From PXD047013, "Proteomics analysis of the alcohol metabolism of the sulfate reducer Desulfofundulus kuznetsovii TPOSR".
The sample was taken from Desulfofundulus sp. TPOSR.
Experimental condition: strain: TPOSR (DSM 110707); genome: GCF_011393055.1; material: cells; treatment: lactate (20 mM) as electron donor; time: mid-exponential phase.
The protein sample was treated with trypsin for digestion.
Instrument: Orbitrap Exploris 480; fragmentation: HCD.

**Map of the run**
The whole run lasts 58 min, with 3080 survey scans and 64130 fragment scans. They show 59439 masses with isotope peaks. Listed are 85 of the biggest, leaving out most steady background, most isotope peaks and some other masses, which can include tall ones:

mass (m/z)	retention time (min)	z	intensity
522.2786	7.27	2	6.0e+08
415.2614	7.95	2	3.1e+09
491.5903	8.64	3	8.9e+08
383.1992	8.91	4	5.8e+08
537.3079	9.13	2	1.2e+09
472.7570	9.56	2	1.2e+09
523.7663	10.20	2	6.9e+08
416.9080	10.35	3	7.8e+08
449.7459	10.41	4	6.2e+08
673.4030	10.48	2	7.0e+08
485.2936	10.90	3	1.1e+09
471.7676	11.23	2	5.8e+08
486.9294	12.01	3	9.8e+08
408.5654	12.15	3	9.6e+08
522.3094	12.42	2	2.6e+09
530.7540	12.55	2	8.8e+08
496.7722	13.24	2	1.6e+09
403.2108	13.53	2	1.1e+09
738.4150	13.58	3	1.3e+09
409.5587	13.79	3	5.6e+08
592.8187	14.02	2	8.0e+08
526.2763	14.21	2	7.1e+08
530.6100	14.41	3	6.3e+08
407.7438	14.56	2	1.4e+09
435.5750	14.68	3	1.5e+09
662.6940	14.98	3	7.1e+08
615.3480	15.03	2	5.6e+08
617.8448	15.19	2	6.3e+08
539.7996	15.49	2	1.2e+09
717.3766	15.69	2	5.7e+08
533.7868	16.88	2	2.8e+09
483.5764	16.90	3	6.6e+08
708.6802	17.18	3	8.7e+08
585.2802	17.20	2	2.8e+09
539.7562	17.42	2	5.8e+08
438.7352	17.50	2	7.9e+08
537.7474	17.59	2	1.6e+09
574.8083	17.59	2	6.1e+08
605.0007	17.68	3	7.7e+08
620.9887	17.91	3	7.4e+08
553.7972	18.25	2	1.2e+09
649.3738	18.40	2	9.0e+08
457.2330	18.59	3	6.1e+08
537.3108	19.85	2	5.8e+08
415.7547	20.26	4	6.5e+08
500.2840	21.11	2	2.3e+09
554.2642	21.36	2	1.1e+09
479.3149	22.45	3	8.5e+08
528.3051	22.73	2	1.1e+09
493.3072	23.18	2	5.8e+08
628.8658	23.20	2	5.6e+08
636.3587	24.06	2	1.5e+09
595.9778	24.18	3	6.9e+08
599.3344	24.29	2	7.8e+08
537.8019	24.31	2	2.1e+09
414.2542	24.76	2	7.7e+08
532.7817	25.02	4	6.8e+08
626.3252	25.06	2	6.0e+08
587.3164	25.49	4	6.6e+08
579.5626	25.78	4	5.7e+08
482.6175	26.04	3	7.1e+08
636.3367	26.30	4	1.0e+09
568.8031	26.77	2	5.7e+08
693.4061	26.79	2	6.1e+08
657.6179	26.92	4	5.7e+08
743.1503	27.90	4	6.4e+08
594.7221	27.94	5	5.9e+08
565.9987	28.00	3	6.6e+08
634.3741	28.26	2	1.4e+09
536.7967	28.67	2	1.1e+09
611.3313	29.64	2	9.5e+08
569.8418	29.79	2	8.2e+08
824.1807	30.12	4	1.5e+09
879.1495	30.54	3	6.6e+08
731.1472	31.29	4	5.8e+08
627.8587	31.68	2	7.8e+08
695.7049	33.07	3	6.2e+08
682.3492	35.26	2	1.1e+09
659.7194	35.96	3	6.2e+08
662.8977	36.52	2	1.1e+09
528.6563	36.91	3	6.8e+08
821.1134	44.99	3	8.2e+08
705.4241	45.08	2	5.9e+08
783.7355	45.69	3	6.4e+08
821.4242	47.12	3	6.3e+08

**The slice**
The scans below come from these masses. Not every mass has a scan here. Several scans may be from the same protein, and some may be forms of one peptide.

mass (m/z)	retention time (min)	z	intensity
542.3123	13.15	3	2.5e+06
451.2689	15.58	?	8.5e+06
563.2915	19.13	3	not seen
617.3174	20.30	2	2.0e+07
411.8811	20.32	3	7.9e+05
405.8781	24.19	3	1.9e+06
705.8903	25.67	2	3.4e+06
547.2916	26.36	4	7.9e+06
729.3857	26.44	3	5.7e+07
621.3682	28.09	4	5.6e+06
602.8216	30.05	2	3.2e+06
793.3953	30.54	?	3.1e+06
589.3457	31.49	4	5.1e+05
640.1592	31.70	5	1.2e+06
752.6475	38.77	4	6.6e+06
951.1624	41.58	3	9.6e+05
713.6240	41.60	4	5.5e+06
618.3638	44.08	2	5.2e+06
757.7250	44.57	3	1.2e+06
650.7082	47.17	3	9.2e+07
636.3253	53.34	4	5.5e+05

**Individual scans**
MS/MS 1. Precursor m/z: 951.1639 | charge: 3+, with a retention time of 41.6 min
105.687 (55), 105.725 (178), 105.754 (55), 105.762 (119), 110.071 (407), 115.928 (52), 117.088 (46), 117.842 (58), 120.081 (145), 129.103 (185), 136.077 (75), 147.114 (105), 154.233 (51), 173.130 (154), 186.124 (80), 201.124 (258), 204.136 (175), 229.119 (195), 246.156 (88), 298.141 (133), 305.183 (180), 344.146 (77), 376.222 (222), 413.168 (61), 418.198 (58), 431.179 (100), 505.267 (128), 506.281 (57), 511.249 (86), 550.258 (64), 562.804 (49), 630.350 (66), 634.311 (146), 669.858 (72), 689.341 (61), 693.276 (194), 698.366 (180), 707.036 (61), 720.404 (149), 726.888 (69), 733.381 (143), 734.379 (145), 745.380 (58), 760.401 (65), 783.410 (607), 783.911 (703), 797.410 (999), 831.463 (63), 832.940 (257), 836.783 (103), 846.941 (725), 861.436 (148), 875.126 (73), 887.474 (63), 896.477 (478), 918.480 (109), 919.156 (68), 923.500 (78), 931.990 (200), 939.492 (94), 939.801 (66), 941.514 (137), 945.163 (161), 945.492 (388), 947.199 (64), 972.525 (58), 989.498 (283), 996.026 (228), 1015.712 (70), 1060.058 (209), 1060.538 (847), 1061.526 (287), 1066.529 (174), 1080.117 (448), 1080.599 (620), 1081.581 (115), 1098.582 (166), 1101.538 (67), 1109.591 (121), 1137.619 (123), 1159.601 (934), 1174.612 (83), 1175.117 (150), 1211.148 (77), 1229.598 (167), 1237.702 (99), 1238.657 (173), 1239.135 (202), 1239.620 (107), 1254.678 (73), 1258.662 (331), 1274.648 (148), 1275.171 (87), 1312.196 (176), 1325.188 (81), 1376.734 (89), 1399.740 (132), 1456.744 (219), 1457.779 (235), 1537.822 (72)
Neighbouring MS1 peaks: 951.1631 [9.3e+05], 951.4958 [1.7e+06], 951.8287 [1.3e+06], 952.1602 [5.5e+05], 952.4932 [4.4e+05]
Assigned peaks: 147.114 y1 | 204.136 y2 | 305.183 y3 | 376.222 y4 | 505.267 y5 | 634.311 y6 | 733.381 y7 | 861.436 y8 | 989.498 y9 | 1060.538 y10 | 1159.601 y11 | 1258.662 y12 | 698.366 y13²⁺ | 726.888 y14²⁺ | 783.410 y15²⁺ | 1080.117 y21²⁺ | 1137.619 y22²⁺ | 1211.148 y23²⁺ | 1254.678 y24²⁺ | 836.783 y24³⁺ | 1312.196 y25²⁺ | 875.126 y25³⁺ | 229.119 b2 | 344.146 b3 | 431.179 b4 | 693.276 b6 | 1229.598 b11 | 1399.740 b13 | 1456.744 b14 | 797.410 b15²⁺ | 846.941 b16²⁺ | 896.477 b17²⁺ | 931.990 b18²⁺ | 996.026 b19²⁺ | 1060.058 b20²⁺ | 1109.591 b21²⁺ | 1238.657 b23²⁺ | 129.103 y1-H2O | 186.124 y2-H2O | 413.168 b4-H2O | 887.474 b17-H2O²⁺ | 923.500 b18-NH3²⁺ | 201.124 a2 | 945.163 p-H2O³⁺ | 945.492 p-NH3³⁺ | 110.071 immonium H | 120.081 immonium F | 783.911 y15²⁺ M+1
Candidates:
  VEDSFDPIRLGGIGHVVAQQVEEATGK (0.99)
Source protein: ATP-dependent 6-phosphofructokinase (pfkA, A0A1M6DFJ2, Desulfofundulus thermosubterraneus)

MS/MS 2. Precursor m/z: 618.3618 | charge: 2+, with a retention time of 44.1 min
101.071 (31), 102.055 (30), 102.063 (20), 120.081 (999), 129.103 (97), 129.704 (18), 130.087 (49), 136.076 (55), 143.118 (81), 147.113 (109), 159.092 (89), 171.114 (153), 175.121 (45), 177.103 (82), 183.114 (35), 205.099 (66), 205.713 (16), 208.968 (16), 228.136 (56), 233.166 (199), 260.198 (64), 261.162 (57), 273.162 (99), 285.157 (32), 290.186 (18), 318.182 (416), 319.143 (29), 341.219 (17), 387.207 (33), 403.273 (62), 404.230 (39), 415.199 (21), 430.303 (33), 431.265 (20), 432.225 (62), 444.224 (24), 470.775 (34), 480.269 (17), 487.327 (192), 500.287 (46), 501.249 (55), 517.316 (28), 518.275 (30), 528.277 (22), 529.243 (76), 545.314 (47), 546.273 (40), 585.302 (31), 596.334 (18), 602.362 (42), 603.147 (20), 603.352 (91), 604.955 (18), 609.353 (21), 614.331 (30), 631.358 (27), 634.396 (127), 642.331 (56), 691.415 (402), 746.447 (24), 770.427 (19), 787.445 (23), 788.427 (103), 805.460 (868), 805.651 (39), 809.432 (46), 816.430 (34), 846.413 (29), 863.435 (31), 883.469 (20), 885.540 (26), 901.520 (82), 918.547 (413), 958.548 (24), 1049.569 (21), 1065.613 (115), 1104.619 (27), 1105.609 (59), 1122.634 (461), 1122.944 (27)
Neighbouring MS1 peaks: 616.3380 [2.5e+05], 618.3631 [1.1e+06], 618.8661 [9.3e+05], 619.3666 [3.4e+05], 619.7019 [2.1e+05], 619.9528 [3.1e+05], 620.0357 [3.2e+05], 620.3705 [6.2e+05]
Assigned peaks: 147.113 y1 | 260.198 y2 | 430.303 y4 | 487.327 y5 | 634.396 y6 | 691.415 y7 | 805.460 y8 | 918.547 y9 | 1065.613 y10 | 1122.634 y11 | 171.114 b2 | 318.182 b3 | 431.265 b4 | 545.314 b5 | 129.103 y1-H2O | 130.087 y1-NH3 | 788.427 y8-NH3 | 901.520 y9-NH3 | 1105.609 y11-NH3 | 585.302 b6-NH3 | 846.413 b9-NH3 | 143.118 a2 | 290.186 a3 | 403.273 a4 | 517.316 a5 | 609.353 p-H2O²⁺ | 177.103 int GF-CO | 205.099 int GF | 228.136 int LN | 233.166 int FL-CO | 261.162 int FL | 285.157 int LNG | 319.143 int NGF | 341.219 int GGLI | 432.225 int GFLN | 120.081 immonium F
Candidates:
  IGFLNGFGGLIK (0.99)
Source protein: ATP-dependent 6-phosphofructokinase (pfkA, A0A1M6DFJ2, Desulfofundulus thermosubterraneus)

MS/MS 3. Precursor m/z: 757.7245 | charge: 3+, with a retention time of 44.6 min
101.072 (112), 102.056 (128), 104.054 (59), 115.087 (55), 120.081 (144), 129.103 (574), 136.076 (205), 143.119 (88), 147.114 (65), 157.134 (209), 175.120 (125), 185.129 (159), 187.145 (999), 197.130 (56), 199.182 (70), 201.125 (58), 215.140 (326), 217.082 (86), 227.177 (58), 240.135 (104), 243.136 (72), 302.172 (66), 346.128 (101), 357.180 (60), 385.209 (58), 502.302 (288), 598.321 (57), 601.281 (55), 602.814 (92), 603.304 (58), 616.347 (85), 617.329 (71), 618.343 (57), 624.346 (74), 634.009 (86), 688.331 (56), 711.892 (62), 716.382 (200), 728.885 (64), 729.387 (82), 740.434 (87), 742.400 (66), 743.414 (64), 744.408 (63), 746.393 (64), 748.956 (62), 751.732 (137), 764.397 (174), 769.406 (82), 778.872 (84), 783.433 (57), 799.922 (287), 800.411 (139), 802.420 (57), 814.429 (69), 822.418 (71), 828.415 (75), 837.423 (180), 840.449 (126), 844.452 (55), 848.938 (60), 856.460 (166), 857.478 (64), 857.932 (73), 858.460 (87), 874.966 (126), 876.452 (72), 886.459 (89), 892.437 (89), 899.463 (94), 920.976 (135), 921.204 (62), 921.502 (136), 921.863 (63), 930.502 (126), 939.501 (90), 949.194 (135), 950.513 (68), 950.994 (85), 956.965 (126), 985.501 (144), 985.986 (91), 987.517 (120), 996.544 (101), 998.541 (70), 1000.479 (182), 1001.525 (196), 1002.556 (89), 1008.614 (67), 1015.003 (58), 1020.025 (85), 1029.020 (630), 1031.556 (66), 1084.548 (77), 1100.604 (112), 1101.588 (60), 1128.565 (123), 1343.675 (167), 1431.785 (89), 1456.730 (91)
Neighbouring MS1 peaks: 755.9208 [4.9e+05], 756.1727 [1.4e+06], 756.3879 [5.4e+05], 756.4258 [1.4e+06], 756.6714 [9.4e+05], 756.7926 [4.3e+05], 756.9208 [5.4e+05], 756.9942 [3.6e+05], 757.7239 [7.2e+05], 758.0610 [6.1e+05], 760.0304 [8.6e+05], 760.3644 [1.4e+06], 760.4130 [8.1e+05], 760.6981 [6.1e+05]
Assigned peaks: 502.302 y4 | 617.329 y5 | 837.423 y7 | 1000.479 y8 | 1128.565 y9 | 1343.675 y11 | 728.885 y12²⁺ | 764.397 y13²⁺ | 799.922 y14²⁺ | 856.460 y15²⁺ | 920.976 y16²⁺ | 985.501 y17²⁺ | 1029.020 y18²⁺ | 215.140 b2 | 302.172 b3 | 746.393 b14²⁺ | 1020.025 b18²⁺ | 197.130 b2-H2O | 187.145 a2 | 751.732 p-H2O³⁺ | 346.128 int SEE | 385.209 int ELAA | 101.072 immonium Q | 102.056 immonium E | 136.076 immonium Y | 729.387 y12²⁺ M+1
Candidates:
  TLSEELAALSQKYGYDLRVD (0.99)
Source protein: DNA repair photolyase (SAMN02745219_01845, A0A1M6GY45, Desulfofundulus thermosubterraneus)

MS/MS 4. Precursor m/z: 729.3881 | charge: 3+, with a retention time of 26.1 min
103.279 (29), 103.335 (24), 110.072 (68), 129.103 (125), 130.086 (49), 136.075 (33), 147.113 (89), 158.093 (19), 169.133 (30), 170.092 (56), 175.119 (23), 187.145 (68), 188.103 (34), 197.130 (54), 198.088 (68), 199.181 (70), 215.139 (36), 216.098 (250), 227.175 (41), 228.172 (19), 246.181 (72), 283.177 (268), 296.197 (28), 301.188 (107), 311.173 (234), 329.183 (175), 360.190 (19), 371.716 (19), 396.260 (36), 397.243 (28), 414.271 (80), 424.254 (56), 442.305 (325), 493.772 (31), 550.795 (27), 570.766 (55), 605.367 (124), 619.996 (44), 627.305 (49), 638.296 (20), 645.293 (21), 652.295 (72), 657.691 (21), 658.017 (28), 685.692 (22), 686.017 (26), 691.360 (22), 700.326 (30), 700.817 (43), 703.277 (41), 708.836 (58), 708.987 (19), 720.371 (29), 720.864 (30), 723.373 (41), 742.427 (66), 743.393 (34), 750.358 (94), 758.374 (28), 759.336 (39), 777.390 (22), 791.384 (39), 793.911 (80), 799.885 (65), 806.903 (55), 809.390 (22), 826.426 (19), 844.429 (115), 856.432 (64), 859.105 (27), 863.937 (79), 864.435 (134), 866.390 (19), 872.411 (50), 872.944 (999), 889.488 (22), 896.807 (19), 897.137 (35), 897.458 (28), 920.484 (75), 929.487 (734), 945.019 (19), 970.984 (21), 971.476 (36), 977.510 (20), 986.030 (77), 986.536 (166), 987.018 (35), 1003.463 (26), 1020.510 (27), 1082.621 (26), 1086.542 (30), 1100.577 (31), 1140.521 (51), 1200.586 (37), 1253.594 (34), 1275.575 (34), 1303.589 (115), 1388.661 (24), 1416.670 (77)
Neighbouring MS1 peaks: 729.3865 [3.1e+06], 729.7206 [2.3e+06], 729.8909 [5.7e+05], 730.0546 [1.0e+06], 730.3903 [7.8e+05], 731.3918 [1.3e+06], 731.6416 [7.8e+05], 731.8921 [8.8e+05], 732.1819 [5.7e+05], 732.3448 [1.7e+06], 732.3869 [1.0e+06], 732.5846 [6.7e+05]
Assigned peaks: 147.113 y1 | 246.181 y2 | 442.305 y4 | 605.367 y5 | 742.427 y6 | 371.716 y6²⁺ | 889.488 y7 | 986.536 y8 | 493.772 y8²⁺ | 1100.577 y9 | 550.795 y9²⁺ | 743.393 y12²⁺ | 793.911 y13²⁺ | 844.429 y14²⁺ | 872.944 y15²⁺ | 929.487 y16²⁺ | 986.030 y17²⁺ | 657.691 y17³⁺ | 216.098 b3 | 329.183 b4 | 1086.542 b11 | 1200.586 b12 | 791.384 b15²⁺ | 970.984 b18²⁺ | 1020.510 b19²⁺ | 129.103 y1-H2O | 130.086 y1-NH3 | 228.172 y2-H2O | 863.937 y15-H2O²⁺ | 864.435 y15-NH3²⁺ | 920.484 y16-H2O²⁺ | 977.510 y17-NH3²⁺ | 198.088 b3-H2O | 311.173 b4-H2O | 424.254 b5-H2O | 188.103 a3 | 301.188 a4 | 723.373 p-H2O³⁺ | 169.133 int PV-CO | 187.145 int TI-CO | 197.130 int PV | 199.181 int IL-CO | 215.139 int TI | 227.175 int IL | 296.197 int PVV | 360.190 int YPV | 110.072 immonium H | 136.075 immonium Y
Candidates:
  GGTILGTTNRDNPFHYPVVK (0.99)
Source protein: ATP-dependent 6-phosphofructokinase (pfkA, A0A1M6DFJ2, Desulfofundulus thermosubterraneus)

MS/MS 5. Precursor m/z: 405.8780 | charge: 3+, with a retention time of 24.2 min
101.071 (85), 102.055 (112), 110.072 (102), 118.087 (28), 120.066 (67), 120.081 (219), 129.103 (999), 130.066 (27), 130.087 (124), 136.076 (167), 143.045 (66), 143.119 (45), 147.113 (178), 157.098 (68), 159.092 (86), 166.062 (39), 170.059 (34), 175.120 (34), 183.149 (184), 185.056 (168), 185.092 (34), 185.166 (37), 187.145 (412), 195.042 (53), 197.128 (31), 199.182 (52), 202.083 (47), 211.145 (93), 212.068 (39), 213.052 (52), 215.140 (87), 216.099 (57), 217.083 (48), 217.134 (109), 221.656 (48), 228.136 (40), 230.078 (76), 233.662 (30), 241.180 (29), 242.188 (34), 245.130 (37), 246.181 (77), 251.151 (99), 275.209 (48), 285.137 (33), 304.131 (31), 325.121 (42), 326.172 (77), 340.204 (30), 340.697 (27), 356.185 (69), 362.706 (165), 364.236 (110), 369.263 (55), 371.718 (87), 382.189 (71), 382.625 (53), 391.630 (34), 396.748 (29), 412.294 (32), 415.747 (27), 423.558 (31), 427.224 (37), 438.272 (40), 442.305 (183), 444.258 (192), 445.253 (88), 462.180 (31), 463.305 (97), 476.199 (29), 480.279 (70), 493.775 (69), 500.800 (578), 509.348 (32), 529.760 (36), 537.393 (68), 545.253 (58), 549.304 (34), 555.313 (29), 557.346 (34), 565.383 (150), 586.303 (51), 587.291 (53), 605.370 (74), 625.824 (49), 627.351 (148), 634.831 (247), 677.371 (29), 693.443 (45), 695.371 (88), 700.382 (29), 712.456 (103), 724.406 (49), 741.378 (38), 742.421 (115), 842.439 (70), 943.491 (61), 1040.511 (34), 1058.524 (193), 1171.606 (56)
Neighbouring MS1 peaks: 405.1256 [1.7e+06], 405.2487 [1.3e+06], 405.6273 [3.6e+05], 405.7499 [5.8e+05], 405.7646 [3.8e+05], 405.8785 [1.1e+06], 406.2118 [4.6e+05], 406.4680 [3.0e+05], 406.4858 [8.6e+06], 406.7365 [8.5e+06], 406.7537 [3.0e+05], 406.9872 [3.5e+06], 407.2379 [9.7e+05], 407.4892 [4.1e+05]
Relative to scan 4, this peptide measures about 970.53 Da lighter. The peaks in common include scan 4's y1, y2, y4, y5, y6, y6²⁺ and y8²⁺.
Assigned peaks: 147.113 y1 | 246.181 y2 | 442.305 y4 | 221.656 y4²⁺ | 605.370 y5 | 742.421 y6 | 371.718 y6²⁺ | 445.253 y7²⁺ | 493.775 y8²⁺ | 230.078 b2 | 129.103 y1-H2O | 130.087 y1-NH3 | 212.068 b2-H2O | 213.052 b2-NH3 | 202.083 a2 | 110.072 immonium H | 120.081 immonium F | 136.076 immonium Y
Candidates:
  DNPFHYPVVK (0.99)
Source protein: ATP-dependent 6-phosphofructokinase (pfkA, A0A1M6DFJ2, Desulfofundulus thermosubterraneus)

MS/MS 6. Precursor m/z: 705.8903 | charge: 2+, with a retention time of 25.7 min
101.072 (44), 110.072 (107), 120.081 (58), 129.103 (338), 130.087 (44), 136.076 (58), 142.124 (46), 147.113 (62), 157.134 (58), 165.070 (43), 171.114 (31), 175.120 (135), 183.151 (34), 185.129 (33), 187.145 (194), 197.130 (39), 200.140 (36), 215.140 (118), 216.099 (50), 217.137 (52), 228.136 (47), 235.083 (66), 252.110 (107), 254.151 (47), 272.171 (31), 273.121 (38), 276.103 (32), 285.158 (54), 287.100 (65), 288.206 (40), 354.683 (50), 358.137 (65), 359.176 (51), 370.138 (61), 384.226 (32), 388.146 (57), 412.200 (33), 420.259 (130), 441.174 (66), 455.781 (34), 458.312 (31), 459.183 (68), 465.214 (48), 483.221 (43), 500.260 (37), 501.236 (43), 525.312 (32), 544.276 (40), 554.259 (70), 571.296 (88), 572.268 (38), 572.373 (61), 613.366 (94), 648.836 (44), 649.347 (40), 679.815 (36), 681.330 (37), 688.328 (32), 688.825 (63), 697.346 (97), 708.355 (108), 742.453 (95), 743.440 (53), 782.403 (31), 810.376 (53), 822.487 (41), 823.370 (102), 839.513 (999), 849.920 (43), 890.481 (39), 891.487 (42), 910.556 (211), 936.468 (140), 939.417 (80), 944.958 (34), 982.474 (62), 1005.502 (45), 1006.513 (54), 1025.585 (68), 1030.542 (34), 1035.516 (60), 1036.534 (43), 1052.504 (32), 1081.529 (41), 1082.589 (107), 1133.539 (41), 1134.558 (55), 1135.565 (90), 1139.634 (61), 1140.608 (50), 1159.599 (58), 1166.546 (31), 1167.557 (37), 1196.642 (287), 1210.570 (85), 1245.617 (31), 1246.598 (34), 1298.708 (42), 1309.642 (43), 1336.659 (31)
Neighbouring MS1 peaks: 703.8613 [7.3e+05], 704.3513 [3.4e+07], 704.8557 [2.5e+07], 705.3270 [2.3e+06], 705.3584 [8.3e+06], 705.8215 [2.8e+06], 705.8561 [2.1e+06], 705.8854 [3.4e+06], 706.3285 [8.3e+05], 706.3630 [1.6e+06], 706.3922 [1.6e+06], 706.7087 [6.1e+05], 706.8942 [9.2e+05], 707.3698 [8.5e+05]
Assigned peaks: 175.120 y1 | 288.206 y2 | 458.312 y4 | 742.453 y7 | 839.513 y8 | 420.259 y8²⁺ | 910.556 y9 | 455.781 y9²⁺ | 1025.585 y10 | 1082.589 y11 | 1139.634 y12 | 1196.642 y13 | 649.347 y14²⁺ | 215.140 b2 | 501.236 b6 | 572.268 b7 | 822.487 y8-NH3 | 197.130 b2-H2O | 254.151 b3-H2O | 483.221 b6-H2O | 554.259 b7-H2O | 1006.513 b12-H2O | 187.145 a2 | 544.276 a7 | 216.099 int TGG | 273.121 int TGGG | 285.158 int GLN | 287.100 int GGGD
Candidates:
  LTGGGDAPGLNAVIR (0.99)
Source protein: ATP-dependent 6-phosphofructokinase (pfkA, A0A1M6DFJ2, Desulfofundulus thermosubterraneus)

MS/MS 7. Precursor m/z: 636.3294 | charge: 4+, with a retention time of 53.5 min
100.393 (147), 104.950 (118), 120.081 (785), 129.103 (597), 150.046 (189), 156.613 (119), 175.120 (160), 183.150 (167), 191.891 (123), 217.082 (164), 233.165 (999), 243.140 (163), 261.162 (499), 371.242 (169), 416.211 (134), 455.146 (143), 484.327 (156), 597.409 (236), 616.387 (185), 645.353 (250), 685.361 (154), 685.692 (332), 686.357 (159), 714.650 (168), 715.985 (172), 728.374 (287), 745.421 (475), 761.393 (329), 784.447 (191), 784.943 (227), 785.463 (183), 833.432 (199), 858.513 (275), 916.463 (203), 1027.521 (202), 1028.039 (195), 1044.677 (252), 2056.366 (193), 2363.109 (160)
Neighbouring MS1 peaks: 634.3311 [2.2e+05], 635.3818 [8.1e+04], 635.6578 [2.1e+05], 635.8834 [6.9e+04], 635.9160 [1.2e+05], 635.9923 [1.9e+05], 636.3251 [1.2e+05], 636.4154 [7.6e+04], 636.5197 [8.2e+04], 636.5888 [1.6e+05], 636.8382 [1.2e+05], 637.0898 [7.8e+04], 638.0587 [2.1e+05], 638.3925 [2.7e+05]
Assigned peaks: none
Candidates: no confident match

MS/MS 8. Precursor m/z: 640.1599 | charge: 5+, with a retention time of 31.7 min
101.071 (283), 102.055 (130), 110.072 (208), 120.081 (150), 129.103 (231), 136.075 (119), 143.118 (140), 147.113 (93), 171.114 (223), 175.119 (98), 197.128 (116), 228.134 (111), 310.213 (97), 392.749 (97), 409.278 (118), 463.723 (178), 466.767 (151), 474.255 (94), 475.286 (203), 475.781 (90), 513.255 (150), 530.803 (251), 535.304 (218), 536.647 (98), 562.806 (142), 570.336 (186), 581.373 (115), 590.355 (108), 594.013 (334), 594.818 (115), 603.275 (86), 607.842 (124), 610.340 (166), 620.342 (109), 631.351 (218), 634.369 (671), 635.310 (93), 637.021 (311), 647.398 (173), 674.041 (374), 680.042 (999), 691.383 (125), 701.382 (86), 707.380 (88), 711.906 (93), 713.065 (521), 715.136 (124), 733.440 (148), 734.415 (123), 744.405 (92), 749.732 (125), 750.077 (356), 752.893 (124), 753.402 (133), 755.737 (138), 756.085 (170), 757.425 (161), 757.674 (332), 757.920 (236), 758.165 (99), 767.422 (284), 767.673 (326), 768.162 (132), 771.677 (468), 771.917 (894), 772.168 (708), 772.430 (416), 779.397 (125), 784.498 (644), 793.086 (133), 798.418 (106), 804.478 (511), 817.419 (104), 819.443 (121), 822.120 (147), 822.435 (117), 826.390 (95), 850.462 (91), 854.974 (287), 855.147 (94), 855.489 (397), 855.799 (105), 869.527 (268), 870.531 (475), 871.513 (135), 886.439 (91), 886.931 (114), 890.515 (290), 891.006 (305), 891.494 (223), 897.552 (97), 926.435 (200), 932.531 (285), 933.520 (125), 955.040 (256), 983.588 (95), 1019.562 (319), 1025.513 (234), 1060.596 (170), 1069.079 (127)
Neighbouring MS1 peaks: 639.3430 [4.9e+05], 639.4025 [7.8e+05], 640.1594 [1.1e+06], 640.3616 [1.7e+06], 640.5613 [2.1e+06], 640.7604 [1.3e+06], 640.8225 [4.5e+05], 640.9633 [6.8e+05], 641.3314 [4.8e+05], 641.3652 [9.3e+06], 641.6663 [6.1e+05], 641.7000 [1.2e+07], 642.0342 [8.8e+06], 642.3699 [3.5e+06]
Assigned peaks: 175.119 y1 | 610.340 y5 | 647.398 y11²⁺ | 711.906 y12²⁺ | 536.647 y14³⁺ | 570.336 y15³⁺ | 890.515 y16²⁺ | 594.013 y16³⁺ | 955.040 y17²⁺ | 637.021 y17³⁺ | 1019.562 y18²⁺ | 680.042 y18³⁺ | 1069.079 y19²⁺ | 713.065 y19³⁺ | 755.737 y20³⁺ | 822.120 y22³⁺ | 855.147 y23³⁺ | 171.114 b2 | 228.134 b3 | 535.304 b6 | 634.369 b7 | 733.440 b8 | 804.478 b9 | 932.531 b10 | 466.767 b10²⁺ | 1060.596 b11 | 530.803 b11²⁺ | 143.118 a2 | 101.071 immonium Q | 102.055 immonium E | 110.072 immonium H
Candidates:
  LGGIGHVVAQQVEEATGKETRVTILGHLQR (0.99)
Source protein: ATP-dependent 6-phosphofructokinase (pfkA, A0A1M6DFJ2, Desulfofundulus thermosubterraneus)

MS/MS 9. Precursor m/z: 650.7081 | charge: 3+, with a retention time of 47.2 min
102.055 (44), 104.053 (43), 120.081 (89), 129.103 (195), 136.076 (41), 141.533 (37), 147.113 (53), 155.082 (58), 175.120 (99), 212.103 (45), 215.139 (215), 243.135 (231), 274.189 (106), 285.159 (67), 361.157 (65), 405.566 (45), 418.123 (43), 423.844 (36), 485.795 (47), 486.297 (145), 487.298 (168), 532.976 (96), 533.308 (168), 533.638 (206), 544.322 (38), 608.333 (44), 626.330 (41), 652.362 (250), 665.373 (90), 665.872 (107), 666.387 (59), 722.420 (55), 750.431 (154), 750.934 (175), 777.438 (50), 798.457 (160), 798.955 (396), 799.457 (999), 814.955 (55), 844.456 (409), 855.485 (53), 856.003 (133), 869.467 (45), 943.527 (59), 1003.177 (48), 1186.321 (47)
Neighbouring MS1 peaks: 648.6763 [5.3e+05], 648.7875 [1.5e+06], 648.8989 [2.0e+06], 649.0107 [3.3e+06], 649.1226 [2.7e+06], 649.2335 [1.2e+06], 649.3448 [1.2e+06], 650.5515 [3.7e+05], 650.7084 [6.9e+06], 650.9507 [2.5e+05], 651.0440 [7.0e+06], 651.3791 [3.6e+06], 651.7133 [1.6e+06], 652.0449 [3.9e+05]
Assigned peaks: none
Candidates: no reliable match

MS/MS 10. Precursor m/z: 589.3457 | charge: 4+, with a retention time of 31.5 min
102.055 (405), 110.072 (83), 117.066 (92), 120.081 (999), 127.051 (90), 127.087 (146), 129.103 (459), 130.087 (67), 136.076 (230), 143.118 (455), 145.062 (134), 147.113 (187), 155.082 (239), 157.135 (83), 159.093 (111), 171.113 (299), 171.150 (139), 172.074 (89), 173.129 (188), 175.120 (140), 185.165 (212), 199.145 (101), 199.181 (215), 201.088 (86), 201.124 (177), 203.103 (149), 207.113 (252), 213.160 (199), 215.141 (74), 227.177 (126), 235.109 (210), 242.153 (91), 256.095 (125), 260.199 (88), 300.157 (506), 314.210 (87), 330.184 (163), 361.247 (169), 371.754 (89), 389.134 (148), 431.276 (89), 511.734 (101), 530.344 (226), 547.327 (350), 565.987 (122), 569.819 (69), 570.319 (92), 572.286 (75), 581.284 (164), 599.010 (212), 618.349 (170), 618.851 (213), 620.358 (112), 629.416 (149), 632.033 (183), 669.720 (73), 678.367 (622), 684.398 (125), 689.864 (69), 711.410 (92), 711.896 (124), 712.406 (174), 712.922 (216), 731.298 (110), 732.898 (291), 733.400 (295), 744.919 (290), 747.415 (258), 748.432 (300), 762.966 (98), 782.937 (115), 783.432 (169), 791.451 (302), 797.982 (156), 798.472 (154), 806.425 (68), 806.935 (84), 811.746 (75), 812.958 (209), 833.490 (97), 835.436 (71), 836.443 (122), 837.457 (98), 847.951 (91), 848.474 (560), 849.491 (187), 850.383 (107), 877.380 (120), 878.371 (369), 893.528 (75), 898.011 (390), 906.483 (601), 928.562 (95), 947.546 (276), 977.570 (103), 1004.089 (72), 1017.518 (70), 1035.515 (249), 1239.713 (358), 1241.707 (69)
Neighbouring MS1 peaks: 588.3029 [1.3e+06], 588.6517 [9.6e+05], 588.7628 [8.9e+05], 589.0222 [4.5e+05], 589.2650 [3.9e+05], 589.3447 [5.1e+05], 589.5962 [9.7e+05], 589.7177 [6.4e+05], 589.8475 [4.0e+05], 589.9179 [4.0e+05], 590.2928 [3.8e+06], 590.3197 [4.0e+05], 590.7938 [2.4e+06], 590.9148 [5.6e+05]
Assigned peaks: 175.120 y1 | 431.276 y3 | 530.344 y4 | 629.416 y5 | 371.754 y6²⁺ | 928.562 y8 | 1239.713 y11 | 620.358 y11²⁺ | 748.432 y14²⁺ | 812.958 y15²⁺ | 848.474 y16²⁺ | 565.987 y16³⁺ | 898.011 y17²⁺ | 599.010 y17³⁺ | 947.546 y18²⁺ | 632.033 y18³⁺ | 1004.089 y19²⁺ | 235.109 b2 | 806.935 b16²⁺ | 711.410 y13-NH3²⁺ | 330.184 b3-H2O | 207.113 a2 | 300.157 int VAE | 314.210 int SII | 102.055 immonium E | 120.081 immonium F
Candidates:
  FSIIVVAEGAKPVDGELVVQKR (0.99)
Source protein: ATP-dependent 6-phosphofructokinase (pfkA, A0A1M6DFJ2, Desulfofundulus thermosubterraneus)
Likely also present: GSEDIMWTIK, charge 2, m/z 590.29; its peaks: 145.062 b2 | 147.113 y1 | 260.199 y2 | 361.247 y3 | 389.134 b4 | 547.327 y4 | 678.367 y5 | 791.451 y6 | 906.483 y7

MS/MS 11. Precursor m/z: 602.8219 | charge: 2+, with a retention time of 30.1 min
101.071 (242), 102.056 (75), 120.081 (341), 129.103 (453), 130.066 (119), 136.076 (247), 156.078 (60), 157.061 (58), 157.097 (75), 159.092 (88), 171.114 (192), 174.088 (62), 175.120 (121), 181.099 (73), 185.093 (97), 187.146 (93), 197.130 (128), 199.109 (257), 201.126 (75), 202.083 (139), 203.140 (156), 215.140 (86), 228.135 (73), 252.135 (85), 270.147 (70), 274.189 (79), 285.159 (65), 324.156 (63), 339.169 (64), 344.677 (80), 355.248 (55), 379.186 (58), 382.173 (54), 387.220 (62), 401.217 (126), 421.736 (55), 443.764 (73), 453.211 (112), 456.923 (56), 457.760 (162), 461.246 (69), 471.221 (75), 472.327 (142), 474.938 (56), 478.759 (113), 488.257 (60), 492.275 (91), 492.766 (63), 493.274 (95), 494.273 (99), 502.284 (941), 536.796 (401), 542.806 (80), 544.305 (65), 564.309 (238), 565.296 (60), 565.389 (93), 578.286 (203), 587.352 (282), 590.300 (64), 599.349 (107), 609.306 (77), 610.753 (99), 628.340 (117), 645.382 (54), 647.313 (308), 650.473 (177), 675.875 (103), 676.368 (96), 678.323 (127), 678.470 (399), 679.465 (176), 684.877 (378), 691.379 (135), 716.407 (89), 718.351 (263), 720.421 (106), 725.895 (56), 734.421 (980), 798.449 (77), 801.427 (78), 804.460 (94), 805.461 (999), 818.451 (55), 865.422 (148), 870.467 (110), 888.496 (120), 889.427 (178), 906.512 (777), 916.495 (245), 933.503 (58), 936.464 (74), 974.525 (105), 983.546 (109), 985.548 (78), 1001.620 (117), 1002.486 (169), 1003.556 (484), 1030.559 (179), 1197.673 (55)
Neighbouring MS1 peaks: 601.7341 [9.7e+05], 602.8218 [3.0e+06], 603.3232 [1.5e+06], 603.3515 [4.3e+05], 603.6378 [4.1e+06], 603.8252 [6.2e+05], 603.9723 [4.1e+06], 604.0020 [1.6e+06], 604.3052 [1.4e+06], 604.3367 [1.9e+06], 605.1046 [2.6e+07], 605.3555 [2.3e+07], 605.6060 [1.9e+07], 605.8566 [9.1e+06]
Assigned peaks: 203.140 y2 | 472.327 y4 | 587.352 y5 | 734.421 y6 | 805.461 y7 | 906.512 y8 | 1003.556 y9 | 502.284 y9²⁺ | 202.083 b3 | 471.221 b6 | 889.427 b9 | 716.407 y6-H2O | 888.496 y8-H2O | 985.548 y9-H2O | 493.274 y9-H2O²⁺ | 536.796 y10-H2O²⁺ | 382.173 b5-H2O | 453.211 b6-H2O | 174.088 a3 | 157.097 int SP-CO | 171.114 int PT-CO | 181.099 int PT-H2O | 185.093 int SP | 199.109 int PT | 252.135 int PTA-H2O | 270.147 int PTA | 120.081 immonium F
Candidates:
  GGSPTAFDRILA (0.99)
Source protein: ATP-dependent 6-phosphofructokinase (pfkA, A0A1M6DFJ2, Desulfofundulus thermosubterraneus)

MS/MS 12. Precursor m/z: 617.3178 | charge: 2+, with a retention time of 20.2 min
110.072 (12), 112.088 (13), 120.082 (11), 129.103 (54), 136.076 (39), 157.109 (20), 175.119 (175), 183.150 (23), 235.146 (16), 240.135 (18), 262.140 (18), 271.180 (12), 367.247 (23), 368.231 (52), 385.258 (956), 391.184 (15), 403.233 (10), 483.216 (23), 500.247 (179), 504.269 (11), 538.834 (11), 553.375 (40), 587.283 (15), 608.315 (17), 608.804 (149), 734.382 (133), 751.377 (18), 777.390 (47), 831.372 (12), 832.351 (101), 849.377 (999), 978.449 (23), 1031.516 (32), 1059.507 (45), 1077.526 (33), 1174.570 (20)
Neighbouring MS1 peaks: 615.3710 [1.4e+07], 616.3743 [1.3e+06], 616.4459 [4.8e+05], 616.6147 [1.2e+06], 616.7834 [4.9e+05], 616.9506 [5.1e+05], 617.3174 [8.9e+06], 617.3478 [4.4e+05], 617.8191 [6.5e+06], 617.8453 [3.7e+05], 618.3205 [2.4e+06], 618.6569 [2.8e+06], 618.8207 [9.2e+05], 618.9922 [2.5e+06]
Assigned peaks: 175.119 y1 | 385.258 y3 | 734.382 y6 | 978.449 y8 | 1077.526 y9 | 500.247 b4 | 587.283 b5 | 849.377 b7 | 1059.507 b9 | 157.109 y1-H2O | 271.180 y2-NH3 | 367.247 y3-H2O | 368.231 y3-NH3 | 483.216 b4-NH3 | 831.372 b7-H2O | 832.351 b7-NH3 | 1031.516 a9 | 608.315 p-H2O²⁺ | 608.804 p-NH3²⁺ | 112.088 immonium R-NH3 | 120.082 immonium F
Candidates:
  RVEDSFDPIR (0.99)
Source protein: ATP-dependent 6-phosphofructokinase (pfkA, A0A1M6DFJ2, Desulfofundulus thermosubterraneus)

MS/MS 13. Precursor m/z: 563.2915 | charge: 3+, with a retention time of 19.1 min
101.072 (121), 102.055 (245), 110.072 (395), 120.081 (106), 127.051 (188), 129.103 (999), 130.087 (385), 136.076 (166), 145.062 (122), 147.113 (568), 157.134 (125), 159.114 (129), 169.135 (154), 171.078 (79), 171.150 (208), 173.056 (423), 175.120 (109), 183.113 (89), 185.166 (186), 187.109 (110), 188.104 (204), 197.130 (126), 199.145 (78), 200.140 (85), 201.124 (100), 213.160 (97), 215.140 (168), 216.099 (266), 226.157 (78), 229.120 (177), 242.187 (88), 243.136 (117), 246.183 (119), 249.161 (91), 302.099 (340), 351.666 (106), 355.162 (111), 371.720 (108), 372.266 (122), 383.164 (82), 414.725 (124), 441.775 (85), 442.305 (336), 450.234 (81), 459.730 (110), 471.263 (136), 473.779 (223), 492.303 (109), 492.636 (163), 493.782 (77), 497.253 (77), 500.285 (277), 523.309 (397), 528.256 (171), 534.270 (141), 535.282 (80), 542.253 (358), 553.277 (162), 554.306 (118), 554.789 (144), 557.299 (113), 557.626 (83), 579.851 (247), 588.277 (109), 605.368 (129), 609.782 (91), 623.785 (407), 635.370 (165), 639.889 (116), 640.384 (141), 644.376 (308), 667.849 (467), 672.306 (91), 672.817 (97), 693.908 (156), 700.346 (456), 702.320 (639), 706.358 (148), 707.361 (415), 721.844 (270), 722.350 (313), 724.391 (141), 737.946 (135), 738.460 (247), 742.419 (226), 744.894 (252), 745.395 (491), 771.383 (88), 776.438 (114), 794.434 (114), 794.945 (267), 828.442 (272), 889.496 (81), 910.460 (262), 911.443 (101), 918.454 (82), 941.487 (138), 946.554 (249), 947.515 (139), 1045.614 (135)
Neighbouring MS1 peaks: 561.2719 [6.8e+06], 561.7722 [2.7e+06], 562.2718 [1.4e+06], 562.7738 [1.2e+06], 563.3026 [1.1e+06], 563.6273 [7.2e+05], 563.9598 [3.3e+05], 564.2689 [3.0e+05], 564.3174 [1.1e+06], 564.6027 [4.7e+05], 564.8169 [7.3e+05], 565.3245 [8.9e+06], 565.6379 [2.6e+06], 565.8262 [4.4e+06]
Relative to scan 5, the neutral mass is about 472.24 Da heavier. Recurring here: that scan's y1, y2, y4, y5, y6, y6²⁺ and y8²⁺. Moved by the same mass: scan 5's b2 to 702.320 (b6 here).
Assigned peaks: 147.113 y1 | 246.183 y2 | 442.305 y4 | 605.368 y5 | 742.419 y6 | 371.720 y6²⁺ | 889.496 y7 | 493.782 y8²⁺ | 588.277 b5 | 702.320 b6 | 351.666 b6²⁺ | 542.253 b9²⁺ | 623.785 b10²⁺ | 672.306 b11²⁺ | 721.844 b12²⁺ | 771.383 b13²⁺ | 129.103 y1-H2O | 130.087 y1-NH3 | 497.253 int HYPV | 110.072 immonium H | 120.081 immonium F | 136.076 immonium Y | 722.350 b12²⁺ M+1
Candidates:
  TTNRDNPFHYPVVK (0.99)
Source protein: ATP-dependent 6-phosphofructokinase (pfkA, A0A1M6DFJ2, Desulfofundulus thermosubterraneus)

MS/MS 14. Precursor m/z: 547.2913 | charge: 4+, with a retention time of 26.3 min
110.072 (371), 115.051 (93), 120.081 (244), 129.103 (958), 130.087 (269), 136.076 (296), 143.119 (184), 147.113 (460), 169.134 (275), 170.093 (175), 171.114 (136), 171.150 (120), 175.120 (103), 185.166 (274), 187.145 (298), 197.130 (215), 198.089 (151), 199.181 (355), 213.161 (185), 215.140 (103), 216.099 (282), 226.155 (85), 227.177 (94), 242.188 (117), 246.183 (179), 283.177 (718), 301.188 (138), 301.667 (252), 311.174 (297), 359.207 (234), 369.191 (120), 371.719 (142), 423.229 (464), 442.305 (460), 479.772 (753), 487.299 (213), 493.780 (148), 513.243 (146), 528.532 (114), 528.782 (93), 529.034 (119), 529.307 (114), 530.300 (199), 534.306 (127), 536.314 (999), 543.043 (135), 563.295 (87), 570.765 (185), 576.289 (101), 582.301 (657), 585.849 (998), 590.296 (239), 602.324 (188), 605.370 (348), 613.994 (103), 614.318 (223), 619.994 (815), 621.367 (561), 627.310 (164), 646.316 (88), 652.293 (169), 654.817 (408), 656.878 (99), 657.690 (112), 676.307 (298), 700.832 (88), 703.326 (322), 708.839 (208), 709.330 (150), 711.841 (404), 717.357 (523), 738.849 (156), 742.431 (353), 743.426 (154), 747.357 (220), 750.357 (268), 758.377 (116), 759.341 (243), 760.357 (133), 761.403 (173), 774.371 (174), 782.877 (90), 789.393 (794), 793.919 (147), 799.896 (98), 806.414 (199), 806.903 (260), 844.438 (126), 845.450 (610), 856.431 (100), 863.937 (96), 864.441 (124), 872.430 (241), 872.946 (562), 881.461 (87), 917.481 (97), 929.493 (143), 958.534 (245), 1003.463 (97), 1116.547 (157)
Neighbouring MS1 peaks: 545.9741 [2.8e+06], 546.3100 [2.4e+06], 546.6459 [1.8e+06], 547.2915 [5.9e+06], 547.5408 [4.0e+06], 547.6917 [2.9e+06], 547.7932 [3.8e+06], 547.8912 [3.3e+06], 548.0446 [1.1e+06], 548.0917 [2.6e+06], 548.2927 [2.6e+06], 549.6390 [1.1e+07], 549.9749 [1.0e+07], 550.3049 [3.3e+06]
Same neutral mass as scan 4, in a different charge state and at about the same time. Shared peaks include scan 4's y6, y6²⁺, y8²⁺, y13²⁺, y14²⁺, y15²⁺, y16²⁺ and y17³⁺.
Assigned peaks: 147.113 y1 | 246.183 y2 | 442.305 y4 | 605.370 y5 | 742.431 y6 | 371.719 y6²⁺ | 493.780 y8²⁺ | 793.919 y13²⁺ | 844.438 y14²⁺ | 563.295 y14³⁺ | 872.946 y15²⁺ | 582.301 y15³⁺ | 929.493 y16²⁺ | 619.994 y16³⁺ | 657.690 y17³⁺ | 115.051 b2 | 216.099 b3 | 129.103 y1-H2O | 130.087 y1-NH3 | 863.937 y15-H2O²⁺ | 864.441 y15-NH3²⁺ | 198.089 b3-H2O | 311.174 b4-H2O | 782.877 b15-NH3²⁺ | 543.043 p-NH3⁴⁺ | 110.072 immonium H | 120.081 immonium F | 136.076 immonium Y
Candidates:
  GGTILGTTNRDNPFHYPVVK (0.99)
Source protein: ATP-dependent 6-phosphofructokinase (pfkA, A0A1M6DFJ2, Desulfofundulus thermosubterraneus)
Likely also present: RPDGSYIKFDENAAVIIKDDKSPR, charge 5, m/z 547.69; its peaks: 175.120 y1 | 359.207 y3 | 369.191 b3 | 487.299 y4 | 513.243 b5 | 676.307 b6 | 717.357 y6 | 789.393 b7 | 845.450 y7 | 958.534 y8

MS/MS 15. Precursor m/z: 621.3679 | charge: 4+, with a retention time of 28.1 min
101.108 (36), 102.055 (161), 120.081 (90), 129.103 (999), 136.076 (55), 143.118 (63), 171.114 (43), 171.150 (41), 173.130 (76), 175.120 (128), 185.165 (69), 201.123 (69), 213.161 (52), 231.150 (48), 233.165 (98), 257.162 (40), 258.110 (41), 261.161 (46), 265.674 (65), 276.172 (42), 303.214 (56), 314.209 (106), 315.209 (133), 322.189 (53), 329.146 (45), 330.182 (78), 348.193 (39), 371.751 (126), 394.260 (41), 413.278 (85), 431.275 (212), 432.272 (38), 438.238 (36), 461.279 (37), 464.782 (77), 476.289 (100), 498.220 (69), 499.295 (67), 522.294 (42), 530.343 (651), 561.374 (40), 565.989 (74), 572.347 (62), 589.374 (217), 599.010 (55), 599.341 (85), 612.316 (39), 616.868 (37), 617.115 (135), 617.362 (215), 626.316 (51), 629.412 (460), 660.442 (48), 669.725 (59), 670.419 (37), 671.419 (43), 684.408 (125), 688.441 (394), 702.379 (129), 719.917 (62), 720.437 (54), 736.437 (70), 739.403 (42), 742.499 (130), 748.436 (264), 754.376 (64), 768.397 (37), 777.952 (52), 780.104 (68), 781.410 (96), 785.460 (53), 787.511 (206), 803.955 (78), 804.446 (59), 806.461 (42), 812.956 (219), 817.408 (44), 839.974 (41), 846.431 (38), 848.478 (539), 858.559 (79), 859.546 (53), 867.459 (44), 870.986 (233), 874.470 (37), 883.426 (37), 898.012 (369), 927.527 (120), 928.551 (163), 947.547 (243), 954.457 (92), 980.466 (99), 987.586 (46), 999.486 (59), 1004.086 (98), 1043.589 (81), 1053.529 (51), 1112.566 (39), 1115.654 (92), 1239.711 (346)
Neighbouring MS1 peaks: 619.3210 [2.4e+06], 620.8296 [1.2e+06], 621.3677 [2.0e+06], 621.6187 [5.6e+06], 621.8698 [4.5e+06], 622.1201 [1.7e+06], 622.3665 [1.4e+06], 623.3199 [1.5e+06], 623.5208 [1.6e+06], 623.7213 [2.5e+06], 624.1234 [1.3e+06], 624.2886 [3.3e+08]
Against scan 10, this peptide measures about 128.09 Da heavier. The peaks in common include scan 10's y14²⁺, y15²⁺, y16²⁺, y16³⁺, y17²⁺, y17³⁺, y18²⁺ and y19²⁺. Shifted by that mass, divided by the ion's charge: that scan's b16²⁺ to 870.986 (b17²⁺ here), y11²⁺ to 684.408 (y12²⁺ here).
Assigned peaks: 175.120 y1 | 303.214 y2 | 431.275 y3 | 530.343 y4 | 265.674 y4²⁺ | 629.412 y5 | 315.209 y5²⁺ | 742.499 y6 | 371.751 y6²⁺ | 928.551 y8 | 464.782 y8²⁺ | 1043.589 y9 | 522.294 y9²⁺ | 1239.711 y11 | 684.408 y12²⁺ | 719.917 y13²⁺ | 748.436 y14²⁺ | 499.295 y14³⁺ | 812.956 y15²⁺ | 848.478 y16²⁺ | 565.989 y16³⁺ | 898.012 y17²⁺ | 599.010 y17³⁺ | 947.547 y18²⁺ | 1004.086 y19²⁺ | 669.725 y19³⁺ | 736.437 y21³⁺ | 785.460 y22³⁺ | 276.172 b2 | 476.289 b4 | 589.374 b5 | 688.441 b6 | 787.511 b7 | 394.260 b7²⁺ | 987.586 b9 | 1115.654 b11 | 720.437 b14²⁺ | 777.952 b15²⁺ | 806.461 b16²⁺ | 870.986 b17²⁺ | 927.527 b18²⁺ | 257.162 y4-NH3²⁺ | 803.955 y15-H2O²⁺ | 804.446 y15-NH3²⁺ | 572.347 b5-NH3 | 671.419 b6-NH3 | 101.108 a1 | 561.374 a5 | 660.442 a6 | 616.868 p-H2O⁴⁺ | 617.115 p-NH3⁴⁺ | 143.118 int VA-CO | 171.114 int VA | 173.130 int SI-CO | 185.165 int IV-CO | 201.123 int SI | 213.161 int IV | 258.110 int AEG | 314.209 int SII | 329.146 int AEGA | 330.182 int FSI-H2O | 348.193 int FSI | 413.278 int SIIV | 461.279 int FSII | 498.220 int PVDGE | 102.055 immonium E | 120.081 immonium F | 599.341 y17³⁺ M+1 | 617.362 p-NH3⁴⁺ M+1
Candidates:
  KFSIIVVAEGAKPVDGELVVQKR (0.99)
Source protein: ATP-dependent 6-phosphofructokinase (pfkA, A0A1M6DFJ2, Desulfofundulus thermosubterraneus)

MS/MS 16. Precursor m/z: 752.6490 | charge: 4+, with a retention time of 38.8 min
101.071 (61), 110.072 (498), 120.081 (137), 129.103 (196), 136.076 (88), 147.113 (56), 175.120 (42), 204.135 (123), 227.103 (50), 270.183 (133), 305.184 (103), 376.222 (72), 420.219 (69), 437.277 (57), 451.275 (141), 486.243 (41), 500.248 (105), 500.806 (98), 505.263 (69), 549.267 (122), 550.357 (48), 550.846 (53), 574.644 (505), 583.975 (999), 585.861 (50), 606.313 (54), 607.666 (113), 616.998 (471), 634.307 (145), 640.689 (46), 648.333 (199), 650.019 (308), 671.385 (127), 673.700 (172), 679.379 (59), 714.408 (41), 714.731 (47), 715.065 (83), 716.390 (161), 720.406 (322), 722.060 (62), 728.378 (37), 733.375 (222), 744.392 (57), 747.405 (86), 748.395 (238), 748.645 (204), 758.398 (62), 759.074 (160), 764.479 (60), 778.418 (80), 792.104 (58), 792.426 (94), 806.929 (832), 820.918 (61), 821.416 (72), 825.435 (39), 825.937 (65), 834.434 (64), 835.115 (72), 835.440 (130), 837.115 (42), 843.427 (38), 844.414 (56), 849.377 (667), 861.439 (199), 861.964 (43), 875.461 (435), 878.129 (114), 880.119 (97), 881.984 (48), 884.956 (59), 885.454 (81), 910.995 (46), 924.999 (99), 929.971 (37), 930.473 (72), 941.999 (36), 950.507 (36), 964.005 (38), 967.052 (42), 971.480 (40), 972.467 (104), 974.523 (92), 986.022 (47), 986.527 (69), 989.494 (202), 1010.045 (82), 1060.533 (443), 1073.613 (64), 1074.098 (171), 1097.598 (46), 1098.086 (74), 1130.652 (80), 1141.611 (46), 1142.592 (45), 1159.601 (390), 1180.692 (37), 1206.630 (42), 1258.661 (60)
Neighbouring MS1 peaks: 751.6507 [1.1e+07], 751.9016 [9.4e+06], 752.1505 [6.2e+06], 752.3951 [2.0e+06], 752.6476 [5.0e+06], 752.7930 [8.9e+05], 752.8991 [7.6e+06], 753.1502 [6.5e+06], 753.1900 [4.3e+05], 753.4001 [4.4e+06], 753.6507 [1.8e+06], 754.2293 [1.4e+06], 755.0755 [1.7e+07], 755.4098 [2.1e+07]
Relative to scan 1, the neutral mass is about 156.10 Da heavier. Recurring here: that scan's y5, y6, y7, y8, y9, y10, y11 and y12. Shifted by that mass, divided by the ion's charge: scan 1's b3 to 500.248 (b4 here), b6 to 849.377 (b7 here), b15²⁺ to 875.461 (b16²⁺ here), b16²⁺ to 924.999 (b17²⁺ here), b17²⁺ to 974.523 (b18²⁺ here).
Assigned peaks: 147.113 y1 | 204.135 y2 | 305.184 y3 | 376.222 y4 | 505.263 y5 | 634.307 y6 | 733.375 y7 | 861.439 y8 | 989.494 y9 | 1060.533 y10 | 1159.601 y11 | 1258.661 y12 | 720.406 y21³⁺ | 500.248 b4 | 849.377 b7 | 778.418 b14²⁺ | 806.929 b15²⁺ | 875.461 b16²⁺ | 583.975 b16³⁺ | 924.999 b17²⁺ | 616.998 b17³⁺ | 974.523 b18²⁺ | 650.019 b18³⁺ | 1010.045 b19²⁺ | 673.700 b19³⁺ | 716.390 b20³⁺ | 759.074 b21³⁺ | 835.115 b23³⁺ | 878.129 b24³⁺ | 129.103 y1-H2O | 843.427 y8-H2O | 844.414 y8-NH3 | 971.480 y9-H2O | 972.467 y9-NH3 | 486.243 y9-H2O²⁺ | 120.081 b2-NH3²⁺ | 748.395 p-NH3⁴⁺ | 270.183 int VVA | 101.071 immonium Q | 110.072 immonium H | 748.645 p-NH3⁴⁺ M+1
Candidates:
  RVEDSFDPIRLGGIGHVVAQQVEEATGK (0.99)
Source protein: ATP-dependent 6-phosphofructokinase (pfkA, A0A1M6DFJ2, Desulfofundulus thermosubterraneus)

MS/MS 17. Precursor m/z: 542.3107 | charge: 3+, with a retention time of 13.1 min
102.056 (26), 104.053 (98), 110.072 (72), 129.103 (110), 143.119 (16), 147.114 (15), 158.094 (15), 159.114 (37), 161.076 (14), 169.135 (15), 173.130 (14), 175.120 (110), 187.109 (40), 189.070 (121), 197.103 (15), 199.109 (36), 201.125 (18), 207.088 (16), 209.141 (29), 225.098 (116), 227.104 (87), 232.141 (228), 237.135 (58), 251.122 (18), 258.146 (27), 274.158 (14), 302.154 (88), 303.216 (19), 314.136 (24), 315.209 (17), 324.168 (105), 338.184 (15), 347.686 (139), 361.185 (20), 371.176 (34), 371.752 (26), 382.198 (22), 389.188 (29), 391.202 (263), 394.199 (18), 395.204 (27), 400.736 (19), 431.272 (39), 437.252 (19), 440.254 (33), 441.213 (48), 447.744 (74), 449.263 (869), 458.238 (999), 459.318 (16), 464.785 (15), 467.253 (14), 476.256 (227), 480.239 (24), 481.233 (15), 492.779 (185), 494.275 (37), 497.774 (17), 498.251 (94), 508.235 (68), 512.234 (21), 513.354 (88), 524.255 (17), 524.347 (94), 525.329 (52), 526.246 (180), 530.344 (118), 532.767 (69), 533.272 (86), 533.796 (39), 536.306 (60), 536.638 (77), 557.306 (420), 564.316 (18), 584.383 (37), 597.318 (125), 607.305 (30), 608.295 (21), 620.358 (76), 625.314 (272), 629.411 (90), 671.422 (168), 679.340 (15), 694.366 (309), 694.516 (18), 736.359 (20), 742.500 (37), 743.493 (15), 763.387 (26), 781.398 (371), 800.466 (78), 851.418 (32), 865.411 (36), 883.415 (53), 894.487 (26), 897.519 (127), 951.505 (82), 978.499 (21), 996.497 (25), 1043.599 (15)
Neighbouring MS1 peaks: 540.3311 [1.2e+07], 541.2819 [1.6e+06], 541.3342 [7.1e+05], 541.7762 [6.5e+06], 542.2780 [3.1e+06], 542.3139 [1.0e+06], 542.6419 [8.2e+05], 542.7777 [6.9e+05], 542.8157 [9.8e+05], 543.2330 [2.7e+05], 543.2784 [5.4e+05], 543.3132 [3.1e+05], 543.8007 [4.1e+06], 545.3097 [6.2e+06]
Relative to scan 10, this peptide measures about 729.44 Da lighter. Recurring here: that scan's y1, y3, y4, y5, y6²⁺ and y11²⁺.
Assigned peaks: 175.120 y1 | 303.216 y2 | 431.272 y3 | 530.344 y4 | 629.411 y5 | 315.209 y5²⁺ | 742.500 y6 | 371.752 y6²⁺ | 464.785 y8²⁺ | 1043.599 y9 | 620.358 y11²⁺ | 883.415 b9 | 996.497 b10 | 158.094 y1-NH3 | 564.316 b6-H2O | 679.340 b7-H2O | 736.359 b8-H2O | 865.411 b9-H2O | 978.499 b10-H2O | 102.056 a1 | 536.306 p-H2O³⁺ | 536.638 p-NH3³⁺
Candidates:
  EGAKPVDGELVVQKR (0.90)
Source protein: ATP-dependent 6-phosphofructokinase (pfkA, A0A1M6DFJ2, Desulfofundulus thermosubterraneus)

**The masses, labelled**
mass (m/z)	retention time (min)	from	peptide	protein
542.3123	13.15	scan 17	EGAKPVDGELVVQKR	pfkA
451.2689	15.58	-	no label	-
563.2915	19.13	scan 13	TTNRDNPFHYPVVK	pfkA
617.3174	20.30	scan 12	RVEDSFDPIR	pfkA
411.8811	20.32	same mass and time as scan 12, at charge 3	RVEDSFDPIR	pfkA
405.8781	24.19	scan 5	DNPFHYPVVK	pfkA
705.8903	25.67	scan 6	LTGGGDAPGLNAVIR	pfkA
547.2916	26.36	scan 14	GGTILGTTNRDNPFHYPVVK	pfkA
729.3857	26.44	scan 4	GGTILGTTNRDNPFHYPVVK	pfkA
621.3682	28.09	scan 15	KFSIIVVAEGAKPVDGELVVQKR	pfkA
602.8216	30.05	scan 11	GGSPTAFDRILA	pfkA
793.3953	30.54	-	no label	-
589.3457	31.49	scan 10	FSIIVVAEGAKPVDGELVVQKR	pfkA
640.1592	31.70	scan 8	LGGIGHVVAQQVEEATGKETRVTILGHLQR	pfkA
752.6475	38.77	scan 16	RVEDSFDPIRLGGIGHVVAQQVEEATGK	pfkA
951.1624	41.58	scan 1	VEDSFDPIRLGGIGHVVAQQVEEATGK	pfkA
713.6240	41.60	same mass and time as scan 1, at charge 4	VEDSFDPIRLGGIGHVVAQQVEEATGK	pfkA
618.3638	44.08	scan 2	IGFLNGFGGLIK	pfkA
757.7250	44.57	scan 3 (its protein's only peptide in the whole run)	TLSEELAALSQKYGYDLRVD	DNA repair photolyase (A0A1M6GY45) (rests on one peptide)
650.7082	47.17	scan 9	no label	-
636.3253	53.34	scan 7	no label	-

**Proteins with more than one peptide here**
- Scans 1, 2, 4, 5, 6, 8, 10, 11, 12, 13, 14, 15, 16 and 17: 13 peptides of ATP-dependent 6-phosphofructokinase (pfkA, A0A1M6DFJ2, Desulfofundulus thermosubterraneus). These scans cover residues 13-27, 42-53, 71-90 and 232-305 of its 366 residues.